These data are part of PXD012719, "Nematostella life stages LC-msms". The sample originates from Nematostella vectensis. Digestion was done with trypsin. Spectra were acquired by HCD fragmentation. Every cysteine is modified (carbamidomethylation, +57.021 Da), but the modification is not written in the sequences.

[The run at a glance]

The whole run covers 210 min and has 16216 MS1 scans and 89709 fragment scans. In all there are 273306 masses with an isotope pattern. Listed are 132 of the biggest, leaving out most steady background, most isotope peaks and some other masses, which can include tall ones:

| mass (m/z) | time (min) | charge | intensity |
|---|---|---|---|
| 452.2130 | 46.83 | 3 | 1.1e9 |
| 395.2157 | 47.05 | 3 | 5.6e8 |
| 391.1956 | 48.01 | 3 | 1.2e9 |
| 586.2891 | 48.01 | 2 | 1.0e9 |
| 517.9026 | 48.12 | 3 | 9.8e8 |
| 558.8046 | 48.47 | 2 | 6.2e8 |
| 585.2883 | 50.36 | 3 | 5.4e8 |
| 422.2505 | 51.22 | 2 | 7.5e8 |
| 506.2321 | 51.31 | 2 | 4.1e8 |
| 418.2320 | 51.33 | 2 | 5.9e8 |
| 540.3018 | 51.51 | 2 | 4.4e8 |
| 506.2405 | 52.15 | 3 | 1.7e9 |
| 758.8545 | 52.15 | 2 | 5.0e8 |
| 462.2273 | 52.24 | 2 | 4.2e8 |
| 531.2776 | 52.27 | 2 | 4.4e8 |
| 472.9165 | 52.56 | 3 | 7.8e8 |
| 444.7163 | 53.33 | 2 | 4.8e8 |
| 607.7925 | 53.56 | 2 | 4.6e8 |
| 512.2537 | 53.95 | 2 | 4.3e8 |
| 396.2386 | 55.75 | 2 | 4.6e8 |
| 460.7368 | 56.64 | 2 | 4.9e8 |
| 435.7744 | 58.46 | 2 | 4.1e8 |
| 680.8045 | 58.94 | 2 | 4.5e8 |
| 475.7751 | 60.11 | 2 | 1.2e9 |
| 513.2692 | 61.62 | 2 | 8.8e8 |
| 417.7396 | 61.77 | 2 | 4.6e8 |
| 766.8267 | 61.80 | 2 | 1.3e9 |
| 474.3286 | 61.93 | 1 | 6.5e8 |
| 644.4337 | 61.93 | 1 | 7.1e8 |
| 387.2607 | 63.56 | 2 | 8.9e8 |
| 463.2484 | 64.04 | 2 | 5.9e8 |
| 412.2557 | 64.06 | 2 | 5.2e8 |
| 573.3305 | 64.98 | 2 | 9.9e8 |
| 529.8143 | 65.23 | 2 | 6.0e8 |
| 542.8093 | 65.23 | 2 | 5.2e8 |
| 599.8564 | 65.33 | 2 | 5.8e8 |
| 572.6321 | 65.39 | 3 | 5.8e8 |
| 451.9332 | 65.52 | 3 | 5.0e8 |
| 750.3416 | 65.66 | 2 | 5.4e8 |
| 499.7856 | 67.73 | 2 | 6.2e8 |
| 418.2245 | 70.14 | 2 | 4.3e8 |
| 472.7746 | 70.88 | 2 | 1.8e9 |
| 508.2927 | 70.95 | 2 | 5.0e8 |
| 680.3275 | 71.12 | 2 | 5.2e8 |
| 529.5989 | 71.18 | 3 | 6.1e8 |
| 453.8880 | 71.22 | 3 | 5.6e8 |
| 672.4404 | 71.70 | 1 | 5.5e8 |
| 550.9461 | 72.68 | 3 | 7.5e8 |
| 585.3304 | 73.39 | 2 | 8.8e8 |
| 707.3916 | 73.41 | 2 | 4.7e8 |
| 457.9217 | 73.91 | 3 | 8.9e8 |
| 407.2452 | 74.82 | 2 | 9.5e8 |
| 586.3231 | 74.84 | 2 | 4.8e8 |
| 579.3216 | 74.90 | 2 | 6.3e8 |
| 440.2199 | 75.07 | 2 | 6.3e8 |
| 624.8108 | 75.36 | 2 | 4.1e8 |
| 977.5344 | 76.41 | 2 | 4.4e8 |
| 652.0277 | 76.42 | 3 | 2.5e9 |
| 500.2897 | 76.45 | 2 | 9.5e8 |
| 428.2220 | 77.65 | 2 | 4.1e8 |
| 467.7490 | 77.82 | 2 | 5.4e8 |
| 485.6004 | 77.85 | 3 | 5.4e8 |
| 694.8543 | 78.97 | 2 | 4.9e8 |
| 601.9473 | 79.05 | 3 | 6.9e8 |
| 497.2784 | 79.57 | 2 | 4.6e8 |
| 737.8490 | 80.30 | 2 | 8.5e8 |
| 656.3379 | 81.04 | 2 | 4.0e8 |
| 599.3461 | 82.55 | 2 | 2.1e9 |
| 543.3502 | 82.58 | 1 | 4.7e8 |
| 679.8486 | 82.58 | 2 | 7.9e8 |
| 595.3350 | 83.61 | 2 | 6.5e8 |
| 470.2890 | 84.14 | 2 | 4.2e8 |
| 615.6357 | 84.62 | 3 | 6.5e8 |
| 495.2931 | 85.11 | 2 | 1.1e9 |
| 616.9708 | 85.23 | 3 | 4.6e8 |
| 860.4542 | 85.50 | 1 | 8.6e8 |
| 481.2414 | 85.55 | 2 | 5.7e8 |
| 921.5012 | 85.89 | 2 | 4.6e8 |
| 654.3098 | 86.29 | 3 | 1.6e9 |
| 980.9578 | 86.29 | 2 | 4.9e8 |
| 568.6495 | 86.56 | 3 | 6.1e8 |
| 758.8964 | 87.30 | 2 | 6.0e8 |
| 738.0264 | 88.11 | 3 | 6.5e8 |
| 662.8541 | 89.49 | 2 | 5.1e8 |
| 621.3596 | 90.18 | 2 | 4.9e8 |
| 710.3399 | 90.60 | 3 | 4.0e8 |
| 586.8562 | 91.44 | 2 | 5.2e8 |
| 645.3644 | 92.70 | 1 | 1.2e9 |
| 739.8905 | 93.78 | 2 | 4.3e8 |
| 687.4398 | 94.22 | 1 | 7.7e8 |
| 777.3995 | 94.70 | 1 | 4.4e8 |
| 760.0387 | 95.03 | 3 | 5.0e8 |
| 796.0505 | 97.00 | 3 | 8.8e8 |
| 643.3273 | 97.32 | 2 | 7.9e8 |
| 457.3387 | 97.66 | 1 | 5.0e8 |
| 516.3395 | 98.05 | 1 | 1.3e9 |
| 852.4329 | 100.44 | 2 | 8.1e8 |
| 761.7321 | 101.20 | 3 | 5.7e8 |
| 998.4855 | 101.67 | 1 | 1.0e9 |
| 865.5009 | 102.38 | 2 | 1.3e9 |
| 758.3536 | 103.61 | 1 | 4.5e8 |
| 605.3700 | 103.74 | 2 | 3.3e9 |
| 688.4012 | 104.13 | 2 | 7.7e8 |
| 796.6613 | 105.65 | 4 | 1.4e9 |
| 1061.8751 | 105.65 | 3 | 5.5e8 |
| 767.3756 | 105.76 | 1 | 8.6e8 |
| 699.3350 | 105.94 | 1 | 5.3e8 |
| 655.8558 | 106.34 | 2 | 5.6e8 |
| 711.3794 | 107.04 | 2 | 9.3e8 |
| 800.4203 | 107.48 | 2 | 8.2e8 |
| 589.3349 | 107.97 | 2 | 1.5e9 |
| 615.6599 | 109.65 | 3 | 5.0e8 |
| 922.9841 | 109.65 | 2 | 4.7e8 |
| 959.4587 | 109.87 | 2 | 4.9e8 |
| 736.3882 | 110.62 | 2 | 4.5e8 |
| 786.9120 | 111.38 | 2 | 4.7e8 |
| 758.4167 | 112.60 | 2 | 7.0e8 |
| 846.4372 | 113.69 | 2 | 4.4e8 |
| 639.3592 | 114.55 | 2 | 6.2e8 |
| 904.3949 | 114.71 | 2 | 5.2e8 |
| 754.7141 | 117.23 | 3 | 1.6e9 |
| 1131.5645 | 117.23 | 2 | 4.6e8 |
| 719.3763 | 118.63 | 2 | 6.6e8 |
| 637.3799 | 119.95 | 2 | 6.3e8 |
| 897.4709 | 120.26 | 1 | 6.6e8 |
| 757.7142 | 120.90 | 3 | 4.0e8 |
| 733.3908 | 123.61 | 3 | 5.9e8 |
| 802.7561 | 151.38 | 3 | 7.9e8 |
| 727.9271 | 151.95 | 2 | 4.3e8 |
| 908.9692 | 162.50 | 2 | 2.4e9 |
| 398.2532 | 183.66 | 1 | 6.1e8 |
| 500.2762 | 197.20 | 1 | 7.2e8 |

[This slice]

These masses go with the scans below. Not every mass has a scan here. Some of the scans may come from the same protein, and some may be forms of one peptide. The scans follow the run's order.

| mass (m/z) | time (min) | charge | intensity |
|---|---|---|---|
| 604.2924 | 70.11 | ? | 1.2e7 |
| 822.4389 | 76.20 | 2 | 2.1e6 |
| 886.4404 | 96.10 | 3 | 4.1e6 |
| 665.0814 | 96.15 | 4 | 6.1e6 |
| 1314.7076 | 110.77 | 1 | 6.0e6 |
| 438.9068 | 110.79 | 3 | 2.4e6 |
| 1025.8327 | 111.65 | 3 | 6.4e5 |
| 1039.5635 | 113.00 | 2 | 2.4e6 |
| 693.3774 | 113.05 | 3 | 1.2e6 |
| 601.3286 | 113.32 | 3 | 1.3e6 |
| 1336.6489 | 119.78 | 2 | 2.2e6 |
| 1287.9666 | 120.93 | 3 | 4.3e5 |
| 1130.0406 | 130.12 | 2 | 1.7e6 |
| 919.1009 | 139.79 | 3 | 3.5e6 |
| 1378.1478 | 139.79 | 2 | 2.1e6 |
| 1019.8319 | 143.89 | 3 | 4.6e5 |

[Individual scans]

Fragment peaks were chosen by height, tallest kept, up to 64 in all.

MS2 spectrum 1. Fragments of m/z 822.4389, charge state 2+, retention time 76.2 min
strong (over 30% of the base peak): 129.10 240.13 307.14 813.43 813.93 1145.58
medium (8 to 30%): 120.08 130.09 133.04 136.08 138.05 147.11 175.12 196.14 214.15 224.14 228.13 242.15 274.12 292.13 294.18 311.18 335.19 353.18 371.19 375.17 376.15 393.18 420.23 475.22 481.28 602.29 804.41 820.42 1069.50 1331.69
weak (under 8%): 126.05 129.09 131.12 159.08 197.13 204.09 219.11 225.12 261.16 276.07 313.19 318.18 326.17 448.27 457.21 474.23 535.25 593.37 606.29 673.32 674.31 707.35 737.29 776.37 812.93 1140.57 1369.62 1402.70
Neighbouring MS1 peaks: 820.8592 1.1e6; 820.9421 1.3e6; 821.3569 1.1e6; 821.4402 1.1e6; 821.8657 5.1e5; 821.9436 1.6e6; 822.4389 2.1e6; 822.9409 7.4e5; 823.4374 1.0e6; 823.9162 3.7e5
Call: QLEKPDILTADLCK
Confidence in the match: 99%
From: E1 ubiquitin-activating enzyme (NEMVEDRAFT_v1g168765, A7SBV9)
Annotation: 129.10 -> y1-H2O | 130.09 -> y1-NH3 | 133.04 -> immonium C(cam) | 147.11 -> y1 | 214.15 -> a2 | 224.14 -> b2-H2O | 225.12 -> b2-NH3 | 242.15 -> b2 | 274.12 -> int LC | 307.14 -> y2 | 326.17 -> int PDI | 353.18 -> b3-H2O | 371.19 -> b3 | 420.23 -> y3 | 481.28 -> b4-H2O | 535.25 -> y4 | 606.29 -> y5 | 707.35 -> y6 | 813.43 -> precursor-H2O++ | 813.93 -> precursor-NH3++ | 820.42 -> y7 | 1145.58 -> y10

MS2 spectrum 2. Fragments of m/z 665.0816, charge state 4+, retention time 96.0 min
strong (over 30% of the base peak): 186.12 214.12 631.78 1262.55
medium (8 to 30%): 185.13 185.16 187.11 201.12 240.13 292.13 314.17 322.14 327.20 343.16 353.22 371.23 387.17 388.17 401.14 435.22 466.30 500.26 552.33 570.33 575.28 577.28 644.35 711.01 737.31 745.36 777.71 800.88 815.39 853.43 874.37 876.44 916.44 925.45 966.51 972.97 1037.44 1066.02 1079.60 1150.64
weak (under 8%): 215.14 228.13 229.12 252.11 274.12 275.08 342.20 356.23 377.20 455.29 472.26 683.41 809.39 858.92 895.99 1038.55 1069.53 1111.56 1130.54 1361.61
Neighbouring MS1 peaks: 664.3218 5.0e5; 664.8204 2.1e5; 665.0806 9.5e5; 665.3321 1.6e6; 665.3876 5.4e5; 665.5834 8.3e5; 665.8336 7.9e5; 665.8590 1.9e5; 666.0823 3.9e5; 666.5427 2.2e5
Call: NVLAEWLDVQKVPQYHCAETEK
Confidence in the match: 99%
From: 2,3-bisphosphoglycerate-independent phosphoglycerate mutase (NEMVEDRAFT_v1g183697, A7RZB7)
Annotation: 185.13 -> int LA | 186.12 -> a2 | 201.12 -> int LD-CO | 214.12 -> b2 | 228.13 -> int VQ | 229.12 -> int LD | 292.13 -> y7+++ | 314.17 -> int LAE | 327.20 -> b3 | 343.16 -> int DVQ | 356.23 -> int VQK | 377.20 -> y3 | 387.17 -> int AEW | 455.29 -> int VQKV | 577.28 -> y5 | 631.78 -> y10++ | 711.01 -> y17+++ | 737.31 -> y6 | 745.36 -> y12++ | 777.71 -> y19+++ | 800.88 -> y13-NH3++ | 809.39 -> y13++ | 815.39 -> y20+++ | 858.92 -> y14++ | 874.37 -> y7 | 916.44 -> y15++ | 972.97 -> y16++ | 1037.44 -> y8 | 1066.02 -> y17++ | 1130.54 -> y18++ | 1262.55 -> y10 | 1361.61 -> y11

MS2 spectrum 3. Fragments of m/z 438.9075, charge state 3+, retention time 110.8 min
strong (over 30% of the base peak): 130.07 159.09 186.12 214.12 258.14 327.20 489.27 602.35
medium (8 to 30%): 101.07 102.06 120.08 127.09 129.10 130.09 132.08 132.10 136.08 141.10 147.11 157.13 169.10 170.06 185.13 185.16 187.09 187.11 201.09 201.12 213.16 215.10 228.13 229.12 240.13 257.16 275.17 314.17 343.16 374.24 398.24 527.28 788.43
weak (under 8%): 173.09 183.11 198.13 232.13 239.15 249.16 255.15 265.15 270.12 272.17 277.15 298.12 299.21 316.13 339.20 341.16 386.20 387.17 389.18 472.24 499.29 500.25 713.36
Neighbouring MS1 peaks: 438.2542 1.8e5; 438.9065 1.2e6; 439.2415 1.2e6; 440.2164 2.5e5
Call: NVLAEWLDVQK
Confidence in the match: 99%
From: 2,3-bisphosphoglycerate-independent phosphoglycerate mutase (NEMVEDRAFT_v1g183697, A7RZB7)
Annotation: 101.07 -> immonium Q | 102.06 -> immonium E | 129.10 -> y1-H2O | 130.09 -> y1-NH3 | 147.11 -> y1 | 157.13 -> int LA-CO | 159.09 -> immonium W | 173.09 -> int AE-CO | 185.13 -> int LA | 185.16 -> int VL-CO | 186.12 -> a2 | 187.11 -> int DV-CO | 201.09 -> int AE | 201.12 -> int LD-CO | 213.16 -> int VL | 214.12 -> b2 | 215.10 -> int DV | 228.13 -> int VQ | 229.12 -> int LD | 257.16 -> y2-H2O | 258.14 -> y2-NH3 | 275.17 -> y2 | 299.21 -> a3 | 314.17 -> int LAE | 316.13 -> int EW | 327.20 -> b3 | 343.16 -> int DVQ | 374.24 -> y3 | 386.20 -> y6-NH3++ | 387.17 -> int AEW | 398.24 -> b4 | 472.24 -> y4-NH3 | 489.27 -> y4 | 499.29 -> a5 | 500.25 -> int LAEW | 527.28 -> b5 | 602.35 -> y5 | 713.36 -> b6 | 788.43 -> y6

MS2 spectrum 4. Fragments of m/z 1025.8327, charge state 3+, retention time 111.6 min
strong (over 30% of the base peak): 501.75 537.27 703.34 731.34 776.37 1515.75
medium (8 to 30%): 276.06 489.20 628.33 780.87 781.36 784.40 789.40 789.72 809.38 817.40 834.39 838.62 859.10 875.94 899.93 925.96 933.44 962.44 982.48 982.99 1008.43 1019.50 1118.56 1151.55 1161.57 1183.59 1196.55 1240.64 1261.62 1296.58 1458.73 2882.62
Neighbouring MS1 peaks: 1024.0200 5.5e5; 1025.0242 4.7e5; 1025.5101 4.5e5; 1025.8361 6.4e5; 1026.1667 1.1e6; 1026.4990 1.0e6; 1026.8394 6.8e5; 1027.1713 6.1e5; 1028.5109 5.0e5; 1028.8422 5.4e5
Call: FRQFTHNAALCDVGPTVLDVMGLECPK
Confidence in the match: 90%
From: 2,3-bisphosphoglycerate-independent phosphoglycerate mutase (NEMVEDRAFT_v1g183697, A7RZB7)
Annotation: 276.06 -> int CD | 501.75 -> b8++ | 537.27 -> b9++ | 703.34 -> y6 | 731.34 -> b12++ | 780.87 -> b13++ | 781.36 -> b13++ isotope | 809.38 -> b14++ | 817.40 -> b6 | 834.39 -> y7 | 899.93 -> b16-NH3++ | 933.44 -> y8 | 1161.57 -> y10 | 1458.73 -> y13 | 1515.75 -> y14

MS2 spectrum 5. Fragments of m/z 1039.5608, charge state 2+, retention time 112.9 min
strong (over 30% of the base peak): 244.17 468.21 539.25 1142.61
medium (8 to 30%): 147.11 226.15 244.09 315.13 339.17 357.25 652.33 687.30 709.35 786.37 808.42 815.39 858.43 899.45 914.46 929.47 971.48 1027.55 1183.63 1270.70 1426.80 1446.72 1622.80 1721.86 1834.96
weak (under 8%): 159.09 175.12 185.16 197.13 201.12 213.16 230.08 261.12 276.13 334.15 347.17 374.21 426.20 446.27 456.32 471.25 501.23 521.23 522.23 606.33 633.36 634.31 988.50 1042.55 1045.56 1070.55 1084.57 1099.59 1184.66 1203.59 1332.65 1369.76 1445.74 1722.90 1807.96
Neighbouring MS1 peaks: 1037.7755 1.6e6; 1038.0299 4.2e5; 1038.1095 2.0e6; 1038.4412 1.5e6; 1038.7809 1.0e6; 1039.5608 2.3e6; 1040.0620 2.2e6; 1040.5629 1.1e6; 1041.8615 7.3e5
Call: [Gln->pyro-Glu]-QINEAIGVKPPFETDVIPK
Confidence in the match: 99%
From: 2,3-bisphosphoglycerate-independent phosphoglycerate mutase (NEMVEDRAFT_v1g183697, A7RZB7)
Annotation: 147.11 -> y1 | 185.16 -> int VI-CO | 197.13 -> a2 | 213.16 -> int VI | 226.15 -> y2-H2O | 244.09 -> int NE | 244.17 -> y2 | 315.13 -> int NEA | 339.17 -> b3 | 357.25 -> y3 | 456.32 -> y4 | 468.21 -> b4 | 521.23 -> b5-H2O | 539.25 -> b5 | 634.31 -> b6-H2O | 652.33 -> b6 | 687.30 -> int PPFETD | 709.35 -> b7 | 808.42 -> b8 | 1027.55 -> y9-H2O | 1045.56 -> y9 | 1142.61 -> y10 | 1270.70 -> y11 | 1369.76 -> y12 | 1426.80 -> y13 | 1622.80 -> b15 | 1721.86 -> b16 | 1834.96 -> b17

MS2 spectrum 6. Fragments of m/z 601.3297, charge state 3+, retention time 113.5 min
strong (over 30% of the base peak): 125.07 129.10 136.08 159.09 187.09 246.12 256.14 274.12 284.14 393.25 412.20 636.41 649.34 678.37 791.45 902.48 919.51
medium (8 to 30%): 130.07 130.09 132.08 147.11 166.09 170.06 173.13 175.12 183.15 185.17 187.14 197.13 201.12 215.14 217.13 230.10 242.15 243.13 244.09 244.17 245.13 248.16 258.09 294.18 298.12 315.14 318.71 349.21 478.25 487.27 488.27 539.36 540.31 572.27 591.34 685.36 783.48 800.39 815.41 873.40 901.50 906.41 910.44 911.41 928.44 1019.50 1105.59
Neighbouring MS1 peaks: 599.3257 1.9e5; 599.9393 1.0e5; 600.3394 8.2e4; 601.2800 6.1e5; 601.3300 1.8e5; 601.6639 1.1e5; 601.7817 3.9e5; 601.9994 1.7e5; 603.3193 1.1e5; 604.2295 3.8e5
Call: KEFPFPCLFPPVVPK
Confidence in the match: 90%
From: 2,3-bisphosphoglycerate-independent phosphoglycerate mutase (NEMVEDRAFT_v1g183697, A7RZB7)
Annotation: 129.10 -> y1-H2O | 130.09 -> y1-NH3 | 147.11 -> y1 | 244.17 -> y2 | 318.71 -> y6++ | 539.36 -> y5 | 636.41 -> y6 | 649.34 -> b5 | 783.48 -> y7 | 906.41 -> b7 | 1019.50 -> b8

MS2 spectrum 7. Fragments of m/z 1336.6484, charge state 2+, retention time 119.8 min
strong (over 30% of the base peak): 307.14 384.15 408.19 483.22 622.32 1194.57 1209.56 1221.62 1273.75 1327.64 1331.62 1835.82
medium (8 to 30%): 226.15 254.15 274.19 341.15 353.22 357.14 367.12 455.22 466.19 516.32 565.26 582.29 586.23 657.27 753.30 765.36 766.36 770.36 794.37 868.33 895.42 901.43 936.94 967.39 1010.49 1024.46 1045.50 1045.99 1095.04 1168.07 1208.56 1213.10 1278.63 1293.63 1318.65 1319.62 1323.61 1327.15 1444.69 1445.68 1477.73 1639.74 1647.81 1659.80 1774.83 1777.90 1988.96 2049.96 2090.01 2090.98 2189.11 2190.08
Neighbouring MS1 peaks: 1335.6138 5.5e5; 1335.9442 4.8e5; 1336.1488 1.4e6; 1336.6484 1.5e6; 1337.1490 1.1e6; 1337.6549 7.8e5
Call: DNPGVVTTLDNTLHGLETGDTITCK selected as M+1
Confidence in the match: 99%
From: E1 ubiquitin-activating enzyme (NEMVEDRAFT_v1g168765, A7SBV9)
Annotation: 254.15 -> int PGV | 307.14 -> y2 | 353.22 -> int PGVV | 367.12 -> b4-NH3 | 384.15 -> b4 | 408.19 -> y3 | 455.22 -> a5 | 466.19 -> b5-NH3 | 483.22 -> b5 | 565.26 -> b6-NH3 | 582.29 -> b6 | 622.32 -> y5 | 766.36 -> b8-H2O | 794.37 -> y7 | 895.42 -> y8 | 1024.46 -> y9 | 1045.50 -> y19++ | 1045.99 -> y19++ isotope | 1095.04 -> y20++ | 1194.57 -> y11 | 1209.56 -> b12-H2O | 1213.10 -> y23-NH3++ | 1221.62 -> y23++ | 1278.63 -> y24++ | 1327.15 -> precursor-H2O++ | 1327.64 -> precursor-NH3++ | 1331.62 -> y12 | 1444.69 -> y13 | 1477.73 -> b14 | 1647.81 -> b16 | 1659.80 -> y15 | 1774.83 -> y16 | 1988.96 -> y18 | 2049.96 -> b20 | 2090.01 -> y19

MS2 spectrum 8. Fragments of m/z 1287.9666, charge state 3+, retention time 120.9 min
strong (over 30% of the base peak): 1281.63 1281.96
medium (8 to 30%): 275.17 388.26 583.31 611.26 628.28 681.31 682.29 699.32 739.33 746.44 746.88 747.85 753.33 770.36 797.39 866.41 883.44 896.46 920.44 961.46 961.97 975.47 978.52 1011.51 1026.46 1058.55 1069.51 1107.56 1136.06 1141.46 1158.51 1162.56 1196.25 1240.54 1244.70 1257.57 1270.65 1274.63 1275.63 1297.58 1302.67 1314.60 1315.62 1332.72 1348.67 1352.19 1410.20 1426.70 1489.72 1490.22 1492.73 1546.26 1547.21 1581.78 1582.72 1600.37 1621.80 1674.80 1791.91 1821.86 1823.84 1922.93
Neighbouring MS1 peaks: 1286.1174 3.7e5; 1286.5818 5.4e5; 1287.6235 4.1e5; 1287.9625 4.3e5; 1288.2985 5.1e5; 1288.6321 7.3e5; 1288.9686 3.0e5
Call: QFTHNAALCDVGPTVLDVMGLECPKEMTGTSLLQK selected as M+1
Confidence in the match: 99%
From: 2,3-bisphosphoglycerate-independent phosphoglycerate mutase (NEMVEDRAFT_v1g183697, A7RZB7)
Annotation: 275.17 -> y2 | 388.26 -> y3 | 611.26 -> b5-NH3 | 628.28 -> b5 | 681.31 -> b6-H2O | 682.29 -> b6-NH3 | 699.32 -> b6 | 746.44 -> y7 | 746.88 -> y13++ | 747.85 -> b14-H2O++ | 753.33 -> b7-NH3 | 770.36 -> b7 | 797.39 -> b15-H2O++ | 866.41 -> b8-NH3 | 883.44 -> b8 | 896.46 -> y16++ | 920.44 -> b17++ | 961.46 -> b18-NH3++ | 961.97 -> y17++ | 978.52 -> y9 | 1011.51 -> y18++ | 1026.46 -> b9-NH3 | 1107.56 -> y10 | 1141.46 -> b10-NH3 | 1158.51 -> b10 | 1240.54 -> b11-NH3 | 1257.57 -> b11 | 1281.63 -> precursor-H2O+++ | 1281.96 -> precursor-NH3+++ | 1297.58 -> b12-NH3 | 1302.67 -> y24++ | 1314.60 -> b12 | 1332.72 -> y12 | 1352.19 -> y25++ | 1489.72 -> y27++ | 1490.22 -> y27++ isotope | 1492.73 -> y13 | 1546.26 -> y28++ | 1581.78 -> y29++ | 1621.80 -> y14 | 1791.91 -> y16 | 1821.86 -> b17-H2O | 1922.93 -> y17

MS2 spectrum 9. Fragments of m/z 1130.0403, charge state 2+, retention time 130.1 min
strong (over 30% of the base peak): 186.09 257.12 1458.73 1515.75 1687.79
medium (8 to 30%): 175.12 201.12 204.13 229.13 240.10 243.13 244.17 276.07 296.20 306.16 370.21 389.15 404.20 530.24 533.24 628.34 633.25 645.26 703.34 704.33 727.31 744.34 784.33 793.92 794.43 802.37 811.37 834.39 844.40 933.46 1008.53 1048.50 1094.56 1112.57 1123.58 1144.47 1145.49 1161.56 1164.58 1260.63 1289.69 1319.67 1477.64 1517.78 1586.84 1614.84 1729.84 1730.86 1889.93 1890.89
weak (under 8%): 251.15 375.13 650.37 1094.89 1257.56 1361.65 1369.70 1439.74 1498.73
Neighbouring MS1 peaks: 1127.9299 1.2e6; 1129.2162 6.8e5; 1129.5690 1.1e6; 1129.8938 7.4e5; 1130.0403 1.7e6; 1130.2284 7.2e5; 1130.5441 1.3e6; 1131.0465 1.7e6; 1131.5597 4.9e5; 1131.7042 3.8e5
Relative to scan 4, the neutral mass is about 816.41 Da lighter. Shared peaks include scan 4's y6, y7, y8, y10, y13 and y14.
Call: NAALCDVGPTVLDVMGLECPK
Confidence in the match: 99%
From: 2,3-bisphosphoglycerate-independent phosphoglycerate mutase (NEMVEDRAFT_v1g183697, A7RZB7)
Annotation: 186.09 -> b2 | 201.12 -> int TV | 229.13 -> a3 | 240.10 -> b3-NH3 | 243.13 -> int LE | 244.17 -> y2 | 257.12 -> b3 | 276.07 -> int CD | 370.21 -> b4 | 375.13 -> int CDV | 389.15 -> int LCD | 404.20 -> y3 | 530.24 -> b5 | 533.24 -> y4 | 645.26 -> b6 | 703.34 -> y6 | 727.31 -> b7-NH3 | 744.34 -> b7 | 784.33 -> b8-NH3 | 834.39 -> y7 | 933.46 -> y8 | 1161.56 -> y10 | 1260.63 -> y11 | 1458.73 -> y13 | 1498.73 -> y14-NH3 | 1515.75 -> y14 | 1614.84 -> y15 | 1729.84 -> y16

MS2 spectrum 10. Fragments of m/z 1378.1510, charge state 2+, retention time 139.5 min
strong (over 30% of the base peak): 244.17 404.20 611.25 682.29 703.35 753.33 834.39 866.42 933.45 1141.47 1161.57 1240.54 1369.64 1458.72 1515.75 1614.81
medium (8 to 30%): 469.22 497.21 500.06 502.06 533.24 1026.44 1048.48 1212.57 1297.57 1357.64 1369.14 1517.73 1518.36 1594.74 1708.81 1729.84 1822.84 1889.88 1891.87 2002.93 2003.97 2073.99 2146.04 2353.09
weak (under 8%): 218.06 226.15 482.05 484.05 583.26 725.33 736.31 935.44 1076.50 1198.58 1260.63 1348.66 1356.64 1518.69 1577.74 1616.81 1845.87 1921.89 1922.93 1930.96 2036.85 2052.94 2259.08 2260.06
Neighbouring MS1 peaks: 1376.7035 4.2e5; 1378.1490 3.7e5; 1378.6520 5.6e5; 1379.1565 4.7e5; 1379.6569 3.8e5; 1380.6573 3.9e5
Compared with scan 4, this peptide measures about 320.19 Da lighter. Recurring here: scan 4's y6, y7, y8, y10, y13 and y14. Shifted by that mass: scan 4's b6 to 497.21 (b4 here).
Call: [Gln->pyro-Glu]-QFTHNAALCDVGPTVLDVMGLECPK
Confidence in the match: 99%
From: 2,3-bisphosphoglycerate-independent phosphoglycerate mutase (NEMVEDRAFT_v1g183697, A7RZB7)
Annotation: 226.15 -> y2-H2O | 244.17 -> y2 | 404.20 -> y3 | 469.22 -> a4 | 497.21 -> b4 | 533.24 -> y4 | 611.25 -> b5 | 682.29 -> b6 | 703.35 -> y6 | 736.31 -> b7-NH3 | 753.33 -> b7 | 834.39 -> y7 | 866.42 -> b8 | 933.45 -> y8 | 1026.44 -> b9 | 1048.48 -> y9 | 1141.47 -> b10 | 1161.57 -> y10 | 1198.58 -> y22++ | 1240.54 -> b11 | 1260.63 -> y11 | 1297.57 -> b12 | 1369.14 -> precursor-H2O++ | 1369.64 -> precursor-NH3++ | 1458.72 -> y13 | 1515.75 -> y14 | 1594.74 -> b15 | 1614.81 -> y15 | 1729.84 -> y16 | 1822.84 -> b17 | 1889.88 -> y17 | 1921.89 -> b18 | 2002.93 -> y18 | 2052.94 -> b19 | 2073.99 -> y19 | 2259.08 -> y21

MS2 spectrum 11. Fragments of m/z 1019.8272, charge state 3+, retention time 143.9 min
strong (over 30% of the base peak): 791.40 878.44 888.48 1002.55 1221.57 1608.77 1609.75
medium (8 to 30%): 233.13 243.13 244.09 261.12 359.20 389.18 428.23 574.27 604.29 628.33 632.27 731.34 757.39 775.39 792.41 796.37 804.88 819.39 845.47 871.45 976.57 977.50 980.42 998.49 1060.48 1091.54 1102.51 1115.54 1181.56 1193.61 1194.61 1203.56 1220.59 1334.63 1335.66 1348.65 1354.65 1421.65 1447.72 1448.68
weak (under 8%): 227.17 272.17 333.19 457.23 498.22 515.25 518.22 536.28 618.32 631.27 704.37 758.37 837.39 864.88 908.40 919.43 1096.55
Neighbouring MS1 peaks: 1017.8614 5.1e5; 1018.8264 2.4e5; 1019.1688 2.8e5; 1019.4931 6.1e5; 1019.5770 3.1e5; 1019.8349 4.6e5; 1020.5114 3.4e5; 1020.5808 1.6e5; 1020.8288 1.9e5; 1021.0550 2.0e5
Call: QWLYLDCIELLPYQENVSPTSFSPR selected as M+2
Confidence in the match: 90%
From: E1 ubiquitin-activating enzyme (NEMVEDRAFT_v1g168765, A7SBV9)
Annotation: 227.17 -> int LL | 233.13 -> int PY-CO | 243.13 -> int IE | 244.09 -> int EN | 261.12 -> int PY | 272.17 -> y2 | 359.20 -> y3 | 389.18 -> int PYQ | 428.23 -> b3 | 518.22 -> int PYQE | 574.27 -> b4-NH3 | 632.27 -> int PYQEN | 704.37 -> b5 | 731.34 -> int PYQENV | 791.40 -> y7 | 796.37 -> y14-NH3++ | 804.88 -> y14++ | 819.39 -> b6 | 878.44 -> y8 | 977.50 -> y9 | 1091.54 -> y10 | 1203.56 -> b9-H2O | 1220.59 -> y11 | 1221.57 -> b9 | 1334.63 -> b10 | 1348.65 -> y12 | 1447.72 -> b11 | 1608.77 -> y14

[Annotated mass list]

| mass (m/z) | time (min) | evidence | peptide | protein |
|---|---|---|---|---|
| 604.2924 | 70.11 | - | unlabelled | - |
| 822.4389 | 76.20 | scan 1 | QLEKPDILTADLCK | E1 ubiquitin-activating enzyme (A7SBV9) |
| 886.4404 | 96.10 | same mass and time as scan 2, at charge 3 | NVLAEWLDVQKVPQYHCAETEK | 2,3-bisphosphoglycerate-independent phosphoglycerate mutase (A7RZB7) |
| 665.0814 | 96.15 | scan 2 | NVLAEWLDVQKVPQYHCAETEK | 2,3-bisphosphoglycerate-independent phosphoglycerate mutase (A7RZB7) |
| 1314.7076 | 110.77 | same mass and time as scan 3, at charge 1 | NVLAEWLDVQK | 2,3-bisphosphoglycerate-independent phosphoglycerate mutase (A7RZB7) |
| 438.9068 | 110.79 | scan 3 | NVLAEWLDVQK | 2,3-bisphosphoglycerate-independent phosphoglycerate mutase (A7RZB7) |
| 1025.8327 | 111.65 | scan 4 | FRQFTHNAALCDVGPTVLDVMGLECPK | 2,3-bisphosphoglycerate-independent phosphoglycerate mutase (A7RZB7) |
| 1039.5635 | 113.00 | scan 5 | [Gln->pyro-Glu]-QINEAIGVKPPFETDVIPK | 2,3-bisphosphoglycerate-independent phosphoglycerate mutase (A7RZB7) |
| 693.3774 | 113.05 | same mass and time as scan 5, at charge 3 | [Gln->pyro-Glu]-QINEAIGVKPPFETDVIPK | 2,3-bisphosphoglycerate-independent phosphoglycerate mutase (A7RZB7) |
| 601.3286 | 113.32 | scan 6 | KEFPFPCLFPPVVPK | 2,3-bisphosphoglycerate-independent phosphoglycerate mutase (A7RZB7) |
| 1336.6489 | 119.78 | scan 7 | DNPGVVTTLDNTLHGLETGDTITCK selected as M+1 | E1 ubiquitin-activating enzyme (A7SBV9) |
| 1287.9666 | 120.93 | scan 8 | QFTHNAALCDVGPTVLDVMGLECPKEMTGTSLLQK selected as M+1 | 2,3-bisphosphoglycerate-independent phosphoglycerate mutase (A7RZB7) |
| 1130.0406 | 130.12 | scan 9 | NAALCDVGPTVLDVMGLECPK | 2,3-bisphosphoglycerate-independent phosphoglycerate mutase (A7RZB7) |
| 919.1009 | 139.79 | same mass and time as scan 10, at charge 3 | [Gln->pyro-Glu]-QFTHNAALCDVGPTVLDVMGLECPK | 2,3-bisphosphoglycerate-independent phosphoglycerate mutase (A7RZB7) |
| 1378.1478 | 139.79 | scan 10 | [Gln->pyro-Glu]-QFTHNAALCDVGPTVLDVMGLECPK | 2,3-bisphosphoglycerate-independent phosphoglycerate mutase (A7RZB7) |
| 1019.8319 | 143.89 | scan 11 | QWLYLDCIELLPYQENVSPTSFSPR selected as M+2 | E1 ubiquitin-activating enzyme (A7SBV9) |

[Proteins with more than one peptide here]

- Scans 1, 7 and 11: 3 peptides of E1 ubiquitin-activating enzyme (NEMVEDRAFT_v1g168765, A7SBV9). These scans cover residues 174-198, 259-272 and 370-394 of its 1013 residues.
- Scans 2, 3, 4, 5, 6, 8, 9 and 10: 8 peptides of 2,3-bisphosphoglycerate-independent phosphoglycerate mutase (NEMVEDRAFT_v1g183697, A7RZB7). These scans cover residues 272-290, 302-338 and 479-515 of its 515 residues.